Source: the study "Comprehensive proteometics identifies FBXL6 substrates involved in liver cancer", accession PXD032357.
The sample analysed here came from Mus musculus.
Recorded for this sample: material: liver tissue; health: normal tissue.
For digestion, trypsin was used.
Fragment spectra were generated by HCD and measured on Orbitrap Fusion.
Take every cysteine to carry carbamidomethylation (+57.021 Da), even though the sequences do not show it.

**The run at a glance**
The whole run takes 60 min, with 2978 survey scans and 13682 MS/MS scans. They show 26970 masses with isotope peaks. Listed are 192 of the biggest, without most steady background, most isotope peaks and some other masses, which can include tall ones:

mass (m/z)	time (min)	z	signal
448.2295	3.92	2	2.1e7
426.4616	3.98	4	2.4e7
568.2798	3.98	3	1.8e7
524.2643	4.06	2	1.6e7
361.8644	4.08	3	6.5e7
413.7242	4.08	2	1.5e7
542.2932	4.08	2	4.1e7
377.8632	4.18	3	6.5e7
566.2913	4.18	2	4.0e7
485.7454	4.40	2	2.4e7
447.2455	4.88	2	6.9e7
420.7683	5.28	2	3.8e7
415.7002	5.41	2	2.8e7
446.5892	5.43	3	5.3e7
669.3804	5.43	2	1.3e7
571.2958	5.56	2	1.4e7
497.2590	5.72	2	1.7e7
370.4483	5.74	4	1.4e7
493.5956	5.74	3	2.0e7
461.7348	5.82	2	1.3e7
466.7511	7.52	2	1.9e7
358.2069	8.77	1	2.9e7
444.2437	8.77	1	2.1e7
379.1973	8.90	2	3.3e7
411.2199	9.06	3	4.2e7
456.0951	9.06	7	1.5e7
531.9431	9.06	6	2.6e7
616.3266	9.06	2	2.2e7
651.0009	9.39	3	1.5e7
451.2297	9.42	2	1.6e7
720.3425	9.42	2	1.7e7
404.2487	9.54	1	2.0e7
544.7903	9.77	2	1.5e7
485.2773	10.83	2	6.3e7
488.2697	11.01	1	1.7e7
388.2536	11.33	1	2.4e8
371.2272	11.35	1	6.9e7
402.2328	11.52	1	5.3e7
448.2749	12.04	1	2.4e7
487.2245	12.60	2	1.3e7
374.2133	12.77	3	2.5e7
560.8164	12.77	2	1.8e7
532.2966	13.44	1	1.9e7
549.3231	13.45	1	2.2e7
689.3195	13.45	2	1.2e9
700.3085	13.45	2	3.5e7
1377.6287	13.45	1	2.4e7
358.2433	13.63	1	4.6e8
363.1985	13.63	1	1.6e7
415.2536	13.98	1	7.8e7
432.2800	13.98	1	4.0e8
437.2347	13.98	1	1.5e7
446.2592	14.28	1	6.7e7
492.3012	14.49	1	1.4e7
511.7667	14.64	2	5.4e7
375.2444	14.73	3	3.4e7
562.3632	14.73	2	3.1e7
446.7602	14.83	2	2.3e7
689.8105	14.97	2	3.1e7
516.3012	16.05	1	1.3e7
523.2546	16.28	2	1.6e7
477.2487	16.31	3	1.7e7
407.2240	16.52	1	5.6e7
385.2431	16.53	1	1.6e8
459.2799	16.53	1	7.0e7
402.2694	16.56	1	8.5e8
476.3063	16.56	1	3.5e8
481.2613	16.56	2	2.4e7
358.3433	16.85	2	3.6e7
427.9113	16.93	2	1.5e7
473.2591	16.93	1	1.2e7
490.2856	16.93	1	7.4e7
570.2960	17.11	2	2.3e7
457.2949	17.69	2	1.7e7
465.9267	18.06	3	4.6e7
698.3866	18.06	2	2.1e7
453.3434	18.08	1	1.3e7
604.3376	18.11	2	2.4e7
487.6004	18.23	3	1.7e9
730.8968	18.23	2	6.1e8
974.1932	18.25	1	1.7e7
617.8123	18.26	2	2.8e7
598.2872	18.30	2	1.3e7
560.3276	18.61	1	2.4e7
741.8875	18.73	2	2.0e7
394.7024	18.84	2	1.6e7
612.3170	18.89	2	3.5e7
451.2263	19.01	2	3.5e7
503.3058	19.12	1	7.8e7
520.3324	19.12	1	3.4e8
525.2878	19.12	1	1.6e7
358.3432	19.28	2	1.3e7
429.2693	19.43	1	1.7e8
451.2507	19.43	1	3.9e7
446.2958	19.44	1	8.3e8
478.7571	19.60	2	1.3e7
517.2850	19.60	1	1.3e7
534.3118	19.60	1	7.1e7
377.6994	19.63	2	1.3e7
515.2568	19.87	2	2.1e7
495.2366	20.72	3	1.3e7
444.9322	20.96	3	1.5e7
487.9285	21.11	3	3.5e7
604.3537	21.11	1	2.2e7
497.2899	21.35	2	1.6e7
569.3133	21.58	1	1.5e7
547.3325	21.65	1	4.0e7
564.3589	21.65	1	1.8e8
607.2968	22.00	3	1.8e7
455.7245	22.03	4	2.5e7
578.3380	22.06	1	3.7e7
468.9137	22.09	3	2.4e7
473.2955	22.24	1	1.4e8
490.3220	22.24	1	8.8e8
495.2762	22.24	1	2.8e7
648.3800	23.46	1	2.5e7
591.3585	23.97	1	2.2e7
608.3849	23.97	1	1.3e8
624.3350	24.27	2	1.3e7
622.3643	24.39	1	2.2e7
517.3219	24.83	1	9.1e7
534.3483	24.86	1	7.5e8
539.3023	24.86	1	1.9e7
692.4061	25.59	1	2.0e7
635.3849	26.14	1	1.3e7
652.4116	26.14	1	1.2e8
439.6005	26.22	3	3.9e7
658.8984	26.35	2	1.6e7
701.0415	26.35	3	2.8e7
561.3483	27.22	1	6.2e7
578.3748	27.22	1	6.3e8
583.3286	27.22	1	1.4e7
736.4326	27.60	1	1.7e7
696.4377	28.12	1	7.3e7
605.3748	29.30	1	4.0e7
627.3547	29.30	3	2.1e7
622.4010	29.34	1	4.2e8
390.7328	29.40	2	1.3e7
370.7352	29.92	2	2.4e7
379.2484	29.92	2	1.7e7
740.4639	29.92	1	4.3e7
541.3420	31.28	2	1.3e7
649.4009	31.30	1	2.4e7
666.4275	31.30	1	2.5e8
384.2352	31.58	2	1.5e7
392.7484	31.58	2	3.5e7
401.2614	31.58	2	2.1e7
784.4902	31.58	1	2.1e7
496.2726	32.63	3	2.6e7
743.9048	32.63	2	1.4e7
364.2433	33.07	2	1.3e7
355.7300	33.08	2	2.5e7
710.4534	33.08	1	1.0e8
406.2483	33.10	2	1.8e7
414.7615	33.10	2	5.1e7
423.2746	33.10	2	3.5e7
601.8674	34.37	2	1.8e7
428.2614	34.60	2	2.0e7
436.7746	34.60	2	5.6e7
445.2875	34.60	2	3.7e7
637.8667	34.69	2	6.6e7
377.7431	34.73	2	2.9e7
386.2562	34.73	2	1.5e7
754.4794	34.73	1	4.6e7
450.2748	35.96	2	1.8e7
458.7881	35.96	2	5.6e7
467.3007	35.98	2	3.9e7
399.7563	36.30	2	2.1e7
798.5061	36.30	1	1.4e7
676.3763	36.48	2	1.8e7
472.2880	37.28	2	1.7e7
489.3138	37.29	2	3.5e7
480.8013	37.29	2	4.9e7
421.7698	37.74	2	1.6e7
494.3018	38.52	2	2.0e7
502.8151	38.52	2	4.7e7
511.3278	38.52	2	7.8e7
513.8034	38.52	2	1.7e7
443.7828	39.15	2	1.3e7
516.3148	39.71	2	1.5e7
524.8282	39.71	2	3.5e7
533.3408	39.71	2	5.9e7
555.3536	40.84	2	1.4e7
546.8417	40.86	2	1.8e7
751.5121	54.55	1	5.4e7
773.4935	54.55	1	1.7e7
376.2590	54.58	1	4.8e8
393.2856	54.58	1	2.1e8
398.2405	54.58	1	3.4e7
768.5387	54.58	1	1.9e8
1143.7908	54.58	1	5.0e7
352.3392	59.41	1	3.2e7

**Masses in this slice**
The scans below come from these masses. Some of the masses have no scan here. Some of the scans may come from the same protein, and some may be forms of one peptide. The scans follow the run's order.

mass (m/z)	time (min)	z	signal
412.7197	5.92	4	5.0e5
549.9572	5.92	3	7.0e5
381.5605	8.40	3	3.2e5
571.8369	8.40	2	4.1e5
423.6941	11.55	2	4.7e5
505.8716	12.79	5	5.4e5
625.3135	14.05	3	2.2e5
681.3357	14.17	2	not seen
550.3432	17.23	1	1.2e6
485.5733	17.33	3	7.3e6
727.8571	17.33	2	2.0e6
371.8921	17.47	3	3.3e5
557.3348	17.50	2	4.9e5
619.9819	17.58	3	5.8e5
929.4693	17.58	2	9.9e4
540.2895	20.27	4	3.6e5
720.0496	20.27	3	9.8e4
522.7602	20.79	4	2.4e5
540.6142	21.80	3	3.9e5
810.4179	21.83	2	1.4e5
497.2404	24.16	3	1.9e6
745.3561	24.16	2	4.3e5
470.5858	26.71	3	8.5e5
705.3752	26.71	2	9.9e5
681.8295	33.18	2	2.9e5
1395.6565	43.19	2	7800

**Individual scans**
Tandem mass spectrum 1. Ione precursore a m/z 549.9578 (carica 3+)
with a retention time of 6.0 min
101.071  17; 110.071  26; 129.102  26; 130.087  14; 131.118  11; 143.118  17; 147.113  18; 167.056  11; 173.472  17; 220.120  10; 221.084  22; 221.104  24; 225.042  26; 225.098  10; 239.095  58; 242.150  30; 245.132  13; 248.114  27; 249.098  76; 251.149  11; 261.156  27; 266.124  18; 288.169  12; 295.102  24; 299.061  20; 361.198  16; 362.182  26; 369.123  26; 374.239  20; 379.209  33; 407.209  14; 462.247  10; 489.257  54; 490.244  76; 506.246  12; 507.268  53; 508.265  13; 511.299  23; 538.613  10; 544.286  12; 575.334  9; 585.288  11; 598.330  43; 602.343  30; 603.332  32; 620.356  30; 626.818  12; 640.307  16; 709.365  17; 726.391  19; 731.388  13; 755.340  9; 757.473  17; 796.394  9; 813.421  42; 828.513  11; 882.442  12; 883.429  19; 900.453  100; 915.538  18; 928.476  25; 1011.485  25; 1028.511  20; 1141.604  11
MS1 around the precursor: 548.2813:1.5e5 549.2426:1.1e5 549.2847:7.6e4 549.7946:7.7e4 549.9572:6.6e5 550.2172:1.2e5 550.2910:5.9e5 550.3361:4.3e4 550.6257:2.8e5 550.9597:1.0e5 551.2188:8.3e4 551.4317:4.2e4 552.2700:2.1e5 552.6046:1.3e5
First choice: QHLQIQSSQSHLNK (0.99)
Fragment matches: y1 (147.113), y2 (261.156), y3 (374.239), y4 (511.299), y5 (598.330), y6 (726.391), y7 (813.421), y8 (900.453), y9 (1028.511), y10 (1141.604), b2 (266.124), b3 (379.209), b4 (507.268), b5 (620.356), y1-H2O (129.102), y1-NH3 (130.087), y6-NH3 (709.365), y7-NH3 (796.394), y8-H2O (882.442), y8-NH3 (883.429), y9-NH3 (1011.485), y9-NH3^2+ (506.246), y11-NH3^2+ (626.818), b2-H2O (248.114), b2-NH3 (249.098), b3-H2O (361.198), b3-NH3 (362.182), b4-H2O (489.257), b4-NH3 (490.244), b4-H2O^2+ (245.132), b5-H2O (602.343), b6-NH3 (731.388), a1 (101.071), precursor-NH3^3+ (544.286), SH internal (225.098), LQ internal (242.150), HL internal (251.149), imm(H) (110.071)

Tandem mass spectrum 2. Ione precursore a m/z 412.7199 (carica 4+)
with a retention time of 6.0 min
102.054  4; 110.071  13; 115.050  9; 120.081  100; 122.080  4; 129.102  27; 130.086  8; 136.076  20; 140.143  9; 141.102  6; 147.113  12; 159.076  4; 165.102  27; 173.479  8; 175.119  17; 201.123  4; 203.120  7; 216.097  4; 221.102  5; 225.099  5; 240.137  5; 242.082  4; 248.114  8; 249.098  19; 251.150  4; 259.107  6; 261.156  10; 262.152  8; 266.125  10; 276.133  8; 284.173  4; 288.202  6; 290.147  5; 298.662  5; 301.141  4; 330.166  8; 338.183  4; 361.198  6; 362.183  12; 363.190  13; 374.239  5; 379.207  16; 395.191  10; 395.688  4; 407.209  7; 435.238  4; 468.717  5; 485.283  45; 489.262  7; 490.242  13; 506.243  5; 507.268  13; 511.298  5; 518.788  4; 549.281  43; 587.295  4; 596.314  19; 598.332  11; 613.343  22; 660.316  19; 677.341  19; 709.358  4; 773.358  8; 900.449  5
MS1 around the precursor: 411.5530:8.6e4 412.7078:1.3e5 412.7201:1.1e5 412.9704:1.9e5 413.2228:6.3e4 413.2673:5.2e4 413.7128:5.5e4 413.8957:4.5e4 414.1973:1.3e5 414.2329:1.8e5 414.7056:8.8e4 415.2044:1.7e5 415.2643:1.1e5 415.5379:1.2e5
Same neutral mass as scan 1, at another charge and at about the same time. The peaks in common include scan 1's b3, b4, y1, y2, y3, y4, y5 and y8.
First choice: QHLQIQSSQSHLNK (0.99)
Fragment matches: y1 (147.113), y2 (261.156), y3 (374.239), y4 (511.298), y5 (598.332), y8 (900.449), b2 (266.125), b3 (379.207), b4 (507.268), y1-H2O (129.102), y1-NH3 (130.086), y6-NH3 (709.358), y9-NH3^2+ (506.243), b2-H2O (248.114), b2-NH3 (249.098), b3-H2O (361.198), b3-NH3 (362.183), b4-NH3 (490.242), SHL internal (338.183), imm(H) (110.071)

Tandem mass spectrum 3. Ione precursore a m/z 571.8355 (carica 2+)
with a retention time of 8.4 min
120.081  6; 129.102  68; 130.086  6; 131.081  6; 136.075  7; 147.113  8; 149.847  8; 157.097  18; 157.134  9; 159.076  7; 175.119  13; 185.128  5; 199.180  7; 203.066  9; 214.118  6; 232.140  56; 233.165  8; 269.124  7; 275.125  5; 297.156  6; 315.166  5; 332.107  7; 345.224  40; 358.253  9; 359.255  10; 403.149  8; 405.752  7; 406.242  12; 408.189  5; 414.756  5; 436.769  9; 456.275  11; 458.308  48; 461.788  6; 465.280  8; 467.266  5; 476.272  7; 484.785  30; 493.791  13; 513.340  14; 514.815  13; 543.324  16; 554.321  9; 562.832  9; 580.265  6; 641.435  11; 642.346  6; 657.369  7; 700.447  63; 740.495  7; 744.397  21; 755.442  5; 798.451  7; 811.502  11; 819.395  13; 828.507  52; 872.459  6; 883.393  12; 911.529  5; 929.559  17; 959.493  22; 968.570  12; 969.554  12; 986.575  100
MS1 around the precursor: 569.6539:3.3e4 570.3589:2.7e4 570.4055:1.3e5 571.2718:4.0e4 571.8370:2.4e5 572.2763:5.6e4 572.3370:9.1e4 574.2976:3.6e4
First choice: GVGTQK[GG]IIGR (0.99)
Fragment matches: y1 (175.119), y2 (232.140), y3 (345.224), y4 (458.308), y5 (700.447), y6 (828.507), y6^2+ (414.756), y7 (929.559), y7^2+ (465.280), y8 (986.575), y8^2+ (493.791), y9^2+ (543.324), b2 (157.097), b3 (214.118), b4 (315.166), b7 (798.451), b8 (911.529), b9^2+ (484.785), y6-NH3^2+ (406.242), y8-NH3 (969.554), b4-H2O (297.156), b9-NH3^2+ (476.272), a2 (129.102), precursor-H2O^2+ (562.832), GT-CO internal (131.081), GT internal (159.076)

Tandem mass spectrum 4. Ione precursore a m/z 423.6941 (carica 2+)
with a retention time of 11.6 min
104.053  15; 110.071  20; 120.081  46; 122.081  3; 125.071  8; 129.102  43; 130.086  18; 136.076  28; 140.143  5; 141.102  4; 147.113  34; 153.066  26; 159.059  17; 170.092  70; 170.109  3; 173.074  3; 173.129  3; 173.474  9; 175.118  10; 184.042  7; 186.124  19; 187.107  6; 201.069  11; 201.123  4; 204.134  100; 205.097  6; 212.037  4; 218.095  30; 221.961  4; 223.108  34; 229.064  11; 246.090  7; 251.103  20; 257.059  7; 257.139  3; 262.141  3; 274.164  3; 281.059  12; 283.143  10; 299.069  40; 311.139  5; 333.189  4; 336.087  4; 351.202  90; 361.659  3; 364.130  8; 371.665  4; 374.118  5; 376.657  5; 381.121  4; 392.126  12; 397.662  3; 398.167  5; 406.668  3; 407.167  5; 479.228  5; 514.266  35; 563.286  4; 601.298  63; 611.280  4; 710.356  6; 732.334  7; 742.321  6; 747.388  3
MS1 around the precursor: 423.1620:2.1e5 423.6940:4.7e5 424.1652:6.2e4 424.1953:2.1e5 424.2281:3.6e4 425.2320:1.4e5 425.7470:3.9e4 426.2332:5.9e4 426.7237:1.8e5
First choice: NMSYFGK (0.99)
Fragment matches: y1 (147.113), y2 (204.134), y3 (351.202), y4 (514.266), y5 (601.298), y6 (732.334), b2 (246.090), y1-H2O (129.102), y1-NH3 (130.086), y2-H2O (186.124), y2-NH3 (187.107), y3-H2O (333.189), b2-NH3 (229.064), a2 (218.095), FG internal (205.097), SY-CO internal (223.108), SY internal (251.103), YF-CO internal (283.143), YF internal (311.139), imm(M) (104.053), imm(F) (120.081), imm(Y) (136.076)

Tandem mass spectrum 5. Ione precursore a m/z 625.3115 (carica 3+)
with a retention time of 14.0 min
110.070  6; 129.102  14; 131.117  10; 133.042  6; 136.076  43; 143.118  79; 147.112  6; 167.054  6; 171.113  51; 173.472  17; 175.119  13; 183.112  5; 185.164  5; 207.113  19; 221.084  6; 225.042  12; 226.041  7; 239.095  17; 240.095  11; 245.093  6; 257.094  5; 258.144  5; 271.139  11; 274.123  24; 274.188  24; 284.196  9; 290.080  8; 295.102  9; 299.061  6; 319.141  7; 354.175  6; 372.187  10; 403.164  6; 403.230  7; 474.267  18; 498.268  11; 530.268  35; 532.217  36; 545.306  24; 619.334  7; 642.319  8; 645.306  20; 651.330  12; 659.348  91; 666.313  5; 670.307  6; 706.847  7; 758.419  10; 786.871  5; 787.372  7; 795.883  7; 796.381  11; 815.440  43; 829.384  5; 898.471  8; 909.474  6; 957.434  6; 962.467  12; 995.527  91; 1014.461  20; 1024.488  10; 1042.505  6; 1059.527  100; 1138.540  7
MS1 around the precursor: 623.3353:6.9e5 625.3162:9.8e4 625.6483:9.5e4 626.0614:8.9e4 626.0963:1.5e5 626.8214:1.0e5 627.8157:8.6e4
First choice: AVLCEK[GG]PM[Oxidation]GVNAAEVR (0.99)
Fragment matches: y1 (175.119), y2 (274.188), y3 (403.230), y4 (474.267), y5 (545.306), y6 (659.348), y7 (758.419), y8 (815.440), y9 (962.467), y10 (1059.527), y10^2+ (530.268), y11^2+ (651.330), y13^2+ (795.883), b2 (171.113), b3 (284.196), y6-NH3 (642.319), y9-CH4SO (898.471), y10-CH4SO (995.527), y10-NH3 (1042.505), y10-CH4SO^2+ (498.268), y11-CH4SO^2+ (619.334), y12-H2O^2+ (706.847), y13-H2O^2+ (786.871), y13-NH3^2+ (787.372), a2 (143.118), PM[Oxidation] internal (245.093), GVN internal (271.139), LC internal (274.123), CE internal (290.080), EK[GG]-H2O internal (354.175), EK[GG] internal (372.187), LCE internal (403.164), CEK[GG] internal (532.217), LCEK[GG] internal (645.306), imm(C(cam)) (133.042), y13^2+ iso1 (796.381)

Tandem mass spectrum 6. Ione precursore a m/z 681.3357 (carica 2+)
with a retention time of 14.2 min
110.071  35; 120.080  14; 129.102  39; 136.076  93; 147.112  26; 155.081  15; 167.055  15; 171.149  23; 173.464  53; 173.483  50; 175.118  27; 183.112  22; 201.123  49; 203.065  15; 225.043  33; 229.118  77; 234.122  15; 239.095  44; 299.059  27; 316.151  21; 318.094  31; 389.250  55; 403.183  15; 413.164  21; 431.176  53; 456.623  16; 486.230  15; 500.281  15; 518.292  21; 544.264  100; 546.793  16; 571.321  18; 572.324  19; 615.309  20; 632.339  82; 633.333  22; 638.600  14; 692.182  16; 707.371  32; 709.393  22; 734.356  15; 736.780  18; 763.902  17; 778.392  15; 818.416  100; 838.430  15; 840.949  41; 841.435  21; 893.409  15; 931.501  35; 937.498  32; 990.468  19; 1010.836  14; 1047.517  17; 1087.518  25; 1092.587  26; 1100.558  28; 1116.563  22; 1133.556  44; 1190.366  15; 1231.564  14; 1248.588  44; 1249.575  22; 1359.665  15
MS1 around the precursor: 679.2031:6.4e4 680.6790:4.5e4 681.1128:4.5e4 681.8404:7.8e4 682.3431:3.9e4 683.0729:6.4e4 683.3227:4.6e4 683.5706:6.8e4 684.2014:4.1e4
First choice: IDSDLWNEK[GG]K (0.99)
Fragment matches: y1 (147.112), y2 (389.250), y3 (518.292), y4 (632.339), y5 (818.416), y6 (931.501), y8 (1133.556), y9 (1248.588), b2 (229.118), b3 (316.151), b4 (431.176), b5 (544.264), y1-H2O (129.102), y3-H2O (500.281), y4-NH3 (615.309), y9-NH3 (1231.564), b4-H2O (413.164), a2 (201.123), a4 (403.183), DS internal (203.065), DSD internal (318.094), NEK[GG] internal (486.230)

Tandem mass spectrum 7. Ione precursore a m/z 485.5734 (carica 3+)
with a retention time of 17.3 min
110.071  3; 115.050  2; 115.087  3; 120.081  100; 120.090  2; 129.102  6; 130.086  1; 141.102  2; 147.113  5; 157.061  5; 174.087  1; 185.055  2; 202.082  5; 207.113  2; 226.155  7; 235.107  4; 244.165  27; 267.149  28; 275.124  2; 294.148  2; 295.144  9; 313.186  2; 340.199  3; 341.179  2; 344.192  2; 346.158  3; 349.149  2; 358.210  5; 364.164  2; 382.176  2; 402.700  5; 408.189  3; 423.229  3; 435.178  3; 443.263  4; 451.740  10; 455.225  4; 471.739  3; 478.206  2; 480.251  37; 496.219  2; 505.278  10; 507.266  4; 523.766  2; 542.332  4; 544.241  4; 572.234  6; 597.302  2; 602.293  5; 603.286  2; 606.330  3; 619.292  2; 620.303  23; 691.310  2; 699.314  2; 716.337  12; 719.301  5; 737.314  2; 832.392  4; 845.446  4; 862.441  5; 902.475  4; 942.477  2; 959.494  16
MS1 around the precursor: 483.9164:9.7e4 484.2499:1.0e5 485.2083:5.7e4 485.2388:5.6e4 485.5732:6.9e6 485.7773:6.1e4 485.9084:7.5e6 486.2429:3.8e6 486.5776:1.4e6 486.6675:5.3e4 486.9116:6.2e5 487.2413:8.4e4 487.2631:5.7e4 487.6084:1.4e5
First choice: FFSNPK[GG]DFNPK (0.99)
Fragment matches: y1 (147.113), y2 (244.165), y3 (358.210), y4 (505.278), y5 (620.303), y6 (862.441), y7 (959.494), y7^2+ (480.251), b2 (295.144), b3 (382.176), b4 (496.219), y1-H2O (129.102), y1-NH3 (130.086), y2-H2O (226.155), y3-H2O (340.199), y3-NH3 (341.179), y5-H2O (602.293), y7-NH3^2+ (471.739), b3-H2O (364.164), b4-H2O (478.206), a2 (267.149), SN-CO internal (174.087), SN internal (202.082), FS-CO internal (207.113), FS internal (235.107), FSN internal (349.149), PK[GG]D internal (455.225), PK[GG]DFN internal (716.337), imm(F) (120.081)

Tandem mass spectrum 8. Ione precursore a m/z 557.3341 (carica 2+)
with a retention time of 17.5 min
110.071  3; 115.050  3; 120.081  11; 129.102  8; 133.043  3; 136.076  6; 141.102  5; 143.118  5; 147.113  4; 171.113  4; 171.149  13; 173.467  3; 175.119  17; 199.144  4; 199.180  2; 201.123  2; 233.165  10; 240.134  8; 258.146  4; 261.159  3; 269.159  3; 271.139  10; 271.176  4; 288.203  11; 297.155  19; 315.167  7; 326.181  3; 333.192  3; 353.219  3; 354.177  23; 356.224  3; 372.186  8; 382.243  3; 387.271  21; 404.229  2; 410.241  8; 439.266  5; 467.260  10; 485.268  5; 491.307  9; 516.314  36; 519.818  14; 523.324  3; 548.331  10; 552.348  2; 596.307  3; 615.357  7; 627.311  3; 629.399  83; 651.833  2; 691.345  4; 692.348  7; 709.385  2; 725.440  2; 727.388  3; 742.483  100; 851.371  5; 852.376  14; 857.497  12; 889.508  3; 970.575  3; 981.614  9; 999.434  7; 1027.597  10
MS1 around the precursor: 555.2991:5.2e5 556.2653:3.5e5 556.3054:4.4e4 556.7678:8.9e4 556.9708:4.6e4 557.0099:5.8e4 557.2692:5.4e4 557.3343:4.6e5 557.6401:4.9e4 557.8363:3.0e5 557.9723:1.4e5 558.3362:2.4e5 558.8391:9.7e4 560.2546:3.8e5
First choice: EK[GG]ILEVIR (0.99)
Fragment matches: y1 (175.119), y2 (288.203), y3 (387.271), y4 (516.314), y5 (629.399), y6 (742.483), b2 (372.186), b3 (485.268), y2-NH3 (271.176), b2-H2O (354.177), b3-H2O (467.260), b5-H2O (709.385), precursor-H2O^2+ (548.331)

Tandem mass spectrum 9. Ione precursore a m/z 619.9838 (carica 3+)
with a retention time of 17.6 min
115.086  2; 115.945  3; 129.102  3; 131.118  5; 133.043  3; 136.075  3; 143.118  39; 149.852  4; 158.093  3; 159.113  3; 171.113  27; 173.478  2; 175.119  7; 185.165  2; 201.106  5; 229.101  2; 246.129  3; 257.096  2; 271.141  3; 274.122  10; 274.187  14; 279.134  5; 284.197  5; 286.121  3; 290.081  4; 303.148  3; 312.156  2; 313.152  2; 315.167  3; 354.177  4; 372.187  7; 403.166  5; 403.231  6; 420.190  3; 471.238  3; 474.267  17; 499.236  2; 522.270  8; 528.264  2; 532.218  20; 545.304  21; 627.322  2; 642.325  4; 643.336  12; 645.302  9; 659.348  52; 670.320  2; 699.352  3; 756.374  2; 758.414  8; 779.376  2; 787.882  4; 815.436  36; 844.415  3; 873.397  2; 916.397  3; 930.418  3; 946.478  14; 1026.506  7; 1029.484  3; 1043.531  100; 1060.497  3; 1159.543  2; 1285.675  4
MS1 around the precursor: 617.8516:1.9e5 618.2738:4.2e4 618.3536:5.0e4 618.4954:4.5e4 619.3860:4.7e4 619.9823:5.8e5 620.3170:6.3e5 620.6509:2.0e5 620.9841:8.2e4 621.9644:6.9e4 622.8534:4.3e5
Against scan 5, this peptide measures about 15.98 Da lighter. Shared peaks include scan 5's y1, y2, y3, y4, y5, y6, y7 and y8. Shifted by that mass, divided by the ion's charge: that scan's y9 to 946.478, y10 to 1043.531, y10^2+ to 522.270, y11^2+ to 643.336, y13^2+ to 787.882.
First choice: AVLCEK[GG]PMGVNAAEVR (0.99)
Fragment matches: y1 (175.119), y2 (274.187), y3 (403.231), y4 (474.267), y5 (545.304), y6 (659.348), y7 (758.414), y8 (815.436), y9 (946.478), y10 (1043.531), y10^2+ (522.270), y11 (1285.675), y11^2+ (643.336), y13^2+ (787.882), y14^2+ (844.415), b2 (171.113), b3 (284.197), y1-NH3 (158.093), y6-NH3 (642.325), y10-NH3 (1026.506), y12-NH3^2+ (699.352), a2 (143.118), PM-CO internal (201.106), PM internal (229.101), LC-CO internal (246.129), GVN internal (271.141), LC internal (274.122), PMG internal (286.121), CE internal (290.081), EK[GG]-H2O internal (354.177), EK[GG] internal (372.187), LCE internal (403.166), K[GG]PM internal (471.238), PMGVN internal (499.236), K[GG]PMG internal (528.264), CEK[GG] internal (532.218), LCEK[GG] internal (645.302), imm(C(cam)) (133.043)

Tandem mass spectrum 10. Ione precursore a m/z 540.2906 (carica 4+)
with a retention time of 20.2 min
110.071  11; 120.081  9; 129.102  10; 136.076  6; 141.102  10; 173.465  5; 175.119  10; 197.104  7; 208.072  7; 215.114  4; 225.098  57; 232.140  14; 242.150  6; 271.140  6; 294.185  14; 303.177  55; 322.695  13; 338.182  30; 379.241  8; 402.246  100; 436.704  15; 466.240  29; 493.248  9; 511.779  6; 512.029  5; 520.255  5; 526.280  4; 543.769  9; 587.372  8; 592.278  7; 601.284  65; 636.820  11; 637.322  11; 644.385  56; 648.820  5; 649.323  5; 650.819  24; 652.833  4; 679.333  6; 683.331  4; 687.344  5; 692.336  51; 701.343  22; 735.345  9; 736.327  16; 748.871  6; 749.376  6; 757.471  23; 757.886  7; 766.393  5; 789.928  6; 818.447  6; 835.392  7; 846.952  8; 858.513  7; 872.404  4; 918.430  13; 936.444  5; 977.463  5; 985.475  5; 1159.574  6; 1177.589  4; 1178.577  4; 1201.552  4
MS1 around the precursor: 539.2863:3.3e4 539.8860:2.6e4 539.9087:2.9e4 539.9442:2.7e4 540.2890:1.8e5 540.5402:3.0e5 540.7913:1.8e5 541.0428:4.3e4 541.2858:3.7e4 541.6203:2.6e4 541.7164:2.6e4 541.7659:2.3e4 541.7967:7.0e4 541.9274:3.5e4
First choice: SHLQPGDHLTDVTLK[GG]VAGR (0.99)
Fragment matches: y1 (175.119), y2 (232.140), y3 (303.177), y4 (402.246), y5 (644.385), y5^2+ (322.695), y6 (757.471), y6^2+ (379.241), y7 (858.513), y15^2+ (846.952), b2 (225.098), b3 (338.182), b4 (466.240), b7 (735.345), b8 (872.404), b8^2+ (436.704), b9 (985.475), b9^2+ (493.248), b10^2+ (543.769), b11 (1201.552), b11^2+ (601.284), b12^2+ (650.819), b13^2+ (701.343), b14^2+ (757.886), y2-NH3 (215.114), b11-H2O^2+ (592.278), b13-H2O^2+ (692.336), b14-H2O^2+ (748.871), b14-NH3^2+ (749.376), a2 (197.104), LQ internal (242.150), PGDHL internal (520.255), imm(H) (110.071)

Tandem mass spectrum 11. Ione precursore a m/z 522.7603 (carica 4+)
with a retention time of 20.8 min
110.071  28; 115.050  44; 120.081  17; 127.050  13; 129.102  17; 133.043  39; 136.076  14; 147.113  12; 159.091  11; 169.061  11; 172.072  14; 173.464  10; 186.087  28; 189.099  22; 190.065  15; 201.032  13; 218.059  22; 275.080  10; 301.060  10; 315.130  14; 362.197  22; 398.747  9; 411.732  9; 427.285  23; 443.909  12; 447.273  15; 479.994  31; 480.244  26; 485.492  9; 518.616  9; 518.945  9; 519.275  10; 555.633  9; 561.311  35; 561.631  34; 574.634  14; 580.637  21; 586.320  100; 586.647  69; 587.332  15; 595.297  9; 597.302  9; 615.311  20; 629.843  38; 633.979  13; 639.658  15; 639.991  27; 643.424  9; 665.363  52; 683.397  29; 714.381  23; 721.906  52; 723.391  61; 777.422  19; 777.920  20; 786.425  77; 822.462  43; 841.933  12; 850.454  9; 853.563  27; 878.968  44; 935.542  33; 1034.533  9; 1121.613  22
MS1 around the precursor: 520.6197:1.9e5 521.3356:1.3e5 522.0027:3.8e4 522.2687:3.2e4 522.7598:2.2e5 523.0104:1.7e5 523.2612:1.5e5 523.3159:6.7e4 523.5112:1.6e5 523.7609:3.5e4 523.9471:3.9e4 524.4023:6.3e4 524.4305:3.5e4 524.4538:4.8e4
First choice: GGGCGQELAHWIVHGRPEK (0.99)
Fragment matches: y1 (147.113), y6 (723.391), y6^2+ (362.197), y7 (822.462), y7^2+ (411.732), y8 (935.542), y9 (1121.613), y9^2+ (561.311), y10^2+ (629.843), y11^2+ (665.363), y11^3+ (443.909), y12^2+ (721.906), y13^2+ (786.425), y14^2+ (850.454), y15^2+ (878.968), y16^3+ (639.658), y16^4+ (479.994), b2 (115.050), b3 (172.072), y1-H2O (129.102), y13-H2O^2+ (777.422), y13-NH3^2+ (777.920), y14-NH3^2+ (841.933), GQ internal (186.087), GC-CO internal (190.065), GC internal (218.059), GGC internal (275.080), GQE internal (315.130), imm(H) (110.071), imm(C(cam)) (133.043), imm(W) (159.091), y16^4+ iso1 (480.244), y16^3+ iso1 (639.991)

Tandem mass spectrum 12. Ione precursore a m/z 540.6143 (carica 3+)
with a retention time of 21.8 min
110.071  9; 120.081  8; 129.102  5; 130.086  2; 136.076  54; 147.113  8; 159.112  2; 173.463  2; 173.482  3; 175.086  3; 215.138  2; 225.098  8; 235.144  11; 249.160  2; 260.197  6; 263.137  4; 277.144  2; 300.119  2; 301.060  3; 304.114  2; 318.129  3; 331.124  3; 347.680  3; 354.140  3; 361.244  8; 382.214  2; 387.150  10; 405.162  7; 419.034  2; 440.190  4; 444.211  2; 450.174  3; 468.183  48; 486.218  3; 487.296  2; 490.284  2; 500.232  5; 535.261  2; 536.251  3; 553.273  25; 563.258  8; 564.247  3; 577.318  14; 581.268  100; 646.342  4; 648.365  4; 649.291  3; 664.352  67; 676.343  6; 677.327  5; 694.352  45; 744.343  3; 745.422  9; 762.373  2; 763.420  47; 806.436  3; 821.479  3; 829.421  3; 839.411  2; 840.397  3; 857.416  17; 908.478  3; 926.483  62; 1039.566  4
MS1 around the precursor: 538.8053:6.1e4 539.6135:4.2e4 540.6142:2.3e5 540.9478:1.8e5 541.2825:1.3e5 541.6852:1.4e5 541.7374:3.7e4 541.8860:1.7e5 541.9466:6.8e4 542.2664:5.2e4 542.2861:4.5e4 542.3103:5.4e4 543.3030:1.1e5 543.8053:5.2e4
First choice: HSENILYVSSETIK (0.99)
Fragment matches: y1 (147.113), y2 (260.197), y3 (361.244), y4 (490.284), y5 (577.318), y6 (664.352), y7 (763.420), y7^2+ (382.214), y8 (926.483), y9 (1039.566), b2 (225.098), b3 (354.140), b4 (468.183), b5 (581.268), b6 (694.352), b6^2+ (347.680), b7 (857.416), y1-H2O (129.102), y1-NH3 (130.086), y6-H2O (646.342), y8-H2O (908.478), b4-H2O (450.174), b5-H2O (563.258), b5-NH3 (564.247), b6-H2O (676.343), b6-NH3 (677.327), b7-H2O (839.411), a4 (440.190), a5 (553.273), a7 (829.421), TI internal (215.138), YV-CO internal (235.144), YV internal (263.137), SET-H2O internal (300.119), SSE internal (304.114), SET internal (318.129), SEN internal (331.124), SSET internal (405.162), SENI internal (444.211), imm(H) (110.071), imm(Y) (136.076)

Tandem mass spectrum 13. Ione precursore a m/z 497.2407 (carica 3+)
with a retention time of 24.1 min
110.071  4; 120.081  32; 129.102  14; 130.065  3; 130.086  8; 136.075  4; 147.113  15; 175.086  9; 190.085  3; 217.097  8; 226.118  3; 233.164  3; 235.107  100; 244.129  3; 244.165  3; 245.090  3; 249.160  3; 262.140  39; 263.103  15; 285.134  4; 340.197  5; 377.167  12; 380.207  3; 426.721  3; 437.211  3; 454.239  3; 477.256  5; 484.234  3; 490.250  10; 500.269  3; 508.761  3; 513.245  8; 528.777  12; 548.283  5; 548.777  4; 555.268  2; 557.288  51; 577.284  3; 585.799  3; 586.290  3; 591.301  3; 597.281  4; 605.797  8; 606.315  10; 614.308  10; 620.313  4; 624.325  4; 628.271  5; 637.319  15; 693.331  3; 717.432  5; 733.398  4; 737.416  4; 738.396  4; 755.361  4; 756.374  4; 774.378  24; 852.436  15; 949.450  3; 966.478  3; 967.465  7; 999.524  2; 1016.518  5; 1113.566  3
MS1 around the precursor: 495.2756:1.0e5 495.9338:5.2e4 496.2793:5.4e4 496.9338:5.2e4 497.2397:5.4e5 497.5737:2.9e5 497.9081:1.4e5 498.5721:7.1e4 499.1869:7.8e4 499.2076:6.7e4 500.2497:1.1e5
First choice: DFNPK[GG]HFLDDK (0.99)
Fragment matches: y1 (147.113), y2 (262.140), y3 (377.167), y4 (490.250), y5 (637.319), y6 (774.378), y7 (1016.518), y7^2+ (508.761), y9^2+ (614.308), b2 (263.103), y1-H2O (129.102), y1-NH3 (130.086), y2-H2O (244.129), y6-H2O (756.374), y8-NH3^2+ (548.777), b2-H2O (245.090), a2 (235.107), HF internal (285.134), PK[GG] internal (340.197), K[GG]H internal (380.207), NPK[GG] internal (454.239), PK[GG]H internal (477.256), HFLD internal (513.245), NPK[GG]H internal (591.301), PK[GG]HF internal (624.325), PK[GG]HFLD internal (852.436), imm(H) (110.071), imm(F) (120.081)

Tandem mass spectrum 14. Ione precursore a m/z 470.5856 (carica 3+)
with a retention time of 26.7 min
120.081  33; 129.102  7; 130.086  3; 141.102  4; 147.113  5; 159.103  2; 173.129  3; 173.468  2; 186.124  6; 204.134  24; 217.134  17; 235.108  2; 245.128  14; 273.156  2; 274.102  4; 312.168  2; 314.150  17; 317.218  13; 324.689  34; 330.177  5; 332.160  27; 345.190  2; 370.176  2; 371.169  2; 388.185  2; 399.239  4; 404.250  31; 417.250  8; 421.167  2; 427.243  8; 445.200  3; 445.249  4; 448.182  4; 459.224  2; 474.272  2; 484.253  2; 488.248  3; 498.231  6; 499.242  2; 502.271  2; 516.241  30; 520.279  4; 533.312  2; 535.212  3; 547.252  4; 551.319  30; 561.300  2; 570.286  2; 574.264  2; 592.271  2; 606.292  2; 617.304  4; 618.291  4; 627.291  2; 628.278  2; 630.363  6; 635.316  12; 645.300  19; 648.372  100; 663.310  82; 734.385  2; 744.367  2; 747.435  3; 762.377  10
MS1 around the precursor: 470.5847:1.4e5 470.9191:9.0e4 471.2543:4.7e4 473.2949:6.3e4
First choice: K[GG]SDAFVPFSIGK (0.99)
Fragment matches: y1 (147.113), y2 (204.134), y3 (317.218), y4 (404.250), y5 (551.319), y6 (648.372), y6^2+ (324.689), y7 (747.435), b2 (330.177), b3 (445.200), b4 (516.241), b5 (663.310), b5^2+ (332.160), b6 (762.377), y1-H2O (129.102), y1-NH3 (130.086), y2-H2O (186.124), y5-H2O (533.312), y6-H2O (630.363), y9-H2O^2+ (474.272), b2-H2O (312.168), b4-H2O (498.231), b5-H2O (645.300), b6-H2O (744.367), a4 (488.248), a5 (635.316), a6 (734.385), PF-CO internal (217.134), FS internal (235.108), PF internal (245.128), SDA internal (274.102), imm(F) (120.081)

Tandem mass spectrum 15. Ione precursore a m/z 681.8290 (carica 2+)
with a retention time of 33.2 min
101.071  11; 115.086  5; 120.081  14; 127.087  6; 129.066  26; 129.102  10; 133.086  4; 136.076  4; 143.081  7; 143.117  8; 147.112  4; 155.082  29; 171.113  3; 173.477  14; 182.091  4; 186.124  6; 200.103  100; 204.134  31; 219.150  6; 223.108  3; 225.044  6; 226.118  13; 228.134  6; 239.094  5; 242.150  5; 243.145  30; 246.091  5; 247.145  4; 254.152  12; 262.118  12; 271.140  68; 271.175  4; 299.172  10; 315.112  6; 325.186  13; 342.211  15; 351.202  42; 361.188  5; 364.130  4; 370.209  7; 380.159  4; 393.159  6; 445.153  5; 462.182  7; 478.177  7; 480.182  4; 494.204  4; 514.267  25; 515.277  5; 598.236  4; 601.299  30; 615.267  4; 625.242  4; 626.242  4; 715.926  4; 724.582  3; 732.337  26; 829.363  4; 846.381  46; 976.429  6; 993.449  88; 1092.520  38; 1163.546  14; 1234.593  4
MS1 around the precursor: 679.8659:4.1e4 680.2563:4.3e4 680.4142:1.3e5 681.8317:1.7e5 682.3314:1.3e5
Relative to scan 4, this peptide measures about 516.27 Da heavier. Recurring here: that scan's y1, y2, y3, y4, y5 and y6.
First choice: GAAAVFNMSYFGK (0.99)
Fragment matches: y1 (147.112), y2 (204.134), y3 (351.202), y4 (514.267), y5 (601.299), y6 (732.337), y7 (846.381), y8 (993.449), y9 (1092.520), y10 (1163.546), y11 (1234.593), b2 (129.066), b3 (200.103), b4 (271.140), b5 (370.209), y1-H2O (129.102), y2-H2O (186.124), y8-NH3 (976.429), b3-H2O (182.091), a2 (101.071), a4 (243.145), a5 (342.211), AA-CO internal (115.086), AA internal (143.081), AV-CO internal (143.117), AV internal (171.113), VF-CO internal (219.150), AAV internal (242.150), NM internal (246.091), VF internal (247.145), FN internal (262.118), VFN internal (361.188), FNM internal (393.159), imm(F) (120.081), imm(Y) (136.076)

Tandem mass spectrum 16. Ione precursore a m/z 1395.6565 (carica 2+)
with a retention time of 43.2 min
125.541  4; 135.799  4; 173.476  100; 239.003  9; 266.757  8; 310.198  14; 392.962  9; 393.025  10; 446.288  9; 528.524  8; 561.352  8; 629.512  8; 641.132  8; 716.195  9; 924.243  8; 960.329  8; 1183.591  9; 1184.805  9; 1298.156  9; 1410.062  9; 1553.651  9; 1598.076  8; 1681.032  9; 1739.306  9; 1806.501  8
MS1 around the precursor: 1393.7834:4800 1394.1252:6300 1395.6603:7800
First choice: unknown

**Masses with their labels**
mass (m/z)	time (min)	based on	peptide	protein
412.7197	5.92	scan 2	QHLQIQSSQSHLNK	Glyat
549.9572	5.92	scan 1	QHLQIQSSQSHLNK	Glyat
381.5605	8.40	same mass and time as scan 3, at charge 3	GVGTQK[GG]IIGR	Ddi2
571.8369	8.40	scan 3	GVGTQK[GG]IIGR	Ddi2
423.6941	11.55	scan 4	NMSYFGK	Sardh
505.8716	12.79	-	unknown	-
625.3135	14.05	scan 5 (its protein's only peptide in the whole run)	AVLCEK[GG]PM[Oxidation]GVNAAEVR	Dhdh (rests on one peptide)
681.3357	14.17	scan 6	IDSDLWNEK[GG]K	Gm12250
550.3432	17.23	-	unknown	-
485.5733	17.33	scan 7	FFSNPK[GG]DFNPK	Cyp2a4 (or a close relative)
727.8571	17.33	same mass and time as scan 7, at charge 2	FFSNPK[GG]DFNPK	Cyp2a4 (or a close relative)
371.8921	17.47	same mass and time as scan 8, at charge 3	EK[GG]ILEVIR	Gm12250
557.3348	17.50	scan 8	EK[GG]ILEVIR	Gm12250
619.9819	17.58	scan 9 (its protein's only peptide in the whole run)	AVLCEK[GG]PMGVNAAEVR	Dhdh (rests on one peptide)
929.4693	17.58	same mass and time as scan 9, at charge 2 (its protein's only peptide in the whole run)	AVLCEK[GG]PMGVNAAEVR	Dhdh (rests on one peptide)
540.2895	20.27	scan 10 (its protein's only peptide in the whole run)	SHLQPGDHLTDVTLK[GG]VAGR	Kars1 (rests on one peptide)
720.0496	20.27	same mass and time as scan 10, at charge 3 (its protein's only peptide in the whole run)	SHLQPGDHLTDVTLK[GG]VAGR	Kars1 (rests on one peptide)
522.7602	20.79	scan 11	GGGCGQELAHWIVHGRPEK	Sardh
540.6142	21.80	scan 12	HSENILYVSSETIK	Glyat
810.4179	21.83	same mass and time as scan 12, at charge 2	HSENILYVSSETIK	Glyat
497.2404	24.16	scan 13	DFNPK[GG]HFLDDK	Cyp2a4 (or a close relative)
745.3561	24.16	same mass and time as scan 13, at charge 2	DFNPK[GG]HFLDDK	Cyp2a4 (or a close relative)
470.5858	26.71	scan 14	K[GG]SDAFVPFSIGK	Cyp2a4
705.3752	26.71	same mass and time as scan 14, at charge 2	K[GG]SDAFVPFSIGK	Cyp2a4
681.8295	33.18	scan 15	GAAAVFNMSYFGK	Sardh
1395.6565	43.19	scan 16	unknown	-

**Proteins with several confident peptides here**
- Scans 1, 2 and 12: 2 peptides of Glycine N-acyltransferase (Glyat, Q91XE0). These scans cover residues 100-113 and 128-141 of its 296 residues.
- Scans 4, 11 and 15: 3 peptides of Sarcosine dehydrogenase, mitochondrial (Sardh, Q99LB7). These scans cover residues 418-436 and 567-579 of its 919 residues.
- Scans 6 and 8: 2 peptides of Interferon-gamma-inducible GTPase 10 (Gm12250, Q0GUM3). These scans cover residues 184-193 and 202-209 of its 417 residues.
- Scans 7, 13 and 14: 3 peptides of Cytochrome P450 2A4 (Cyp2a4, P15392). These scans cover residues 404-420 and 425-436 of its 494 residues. 2 of the peptides could also come from a close relative.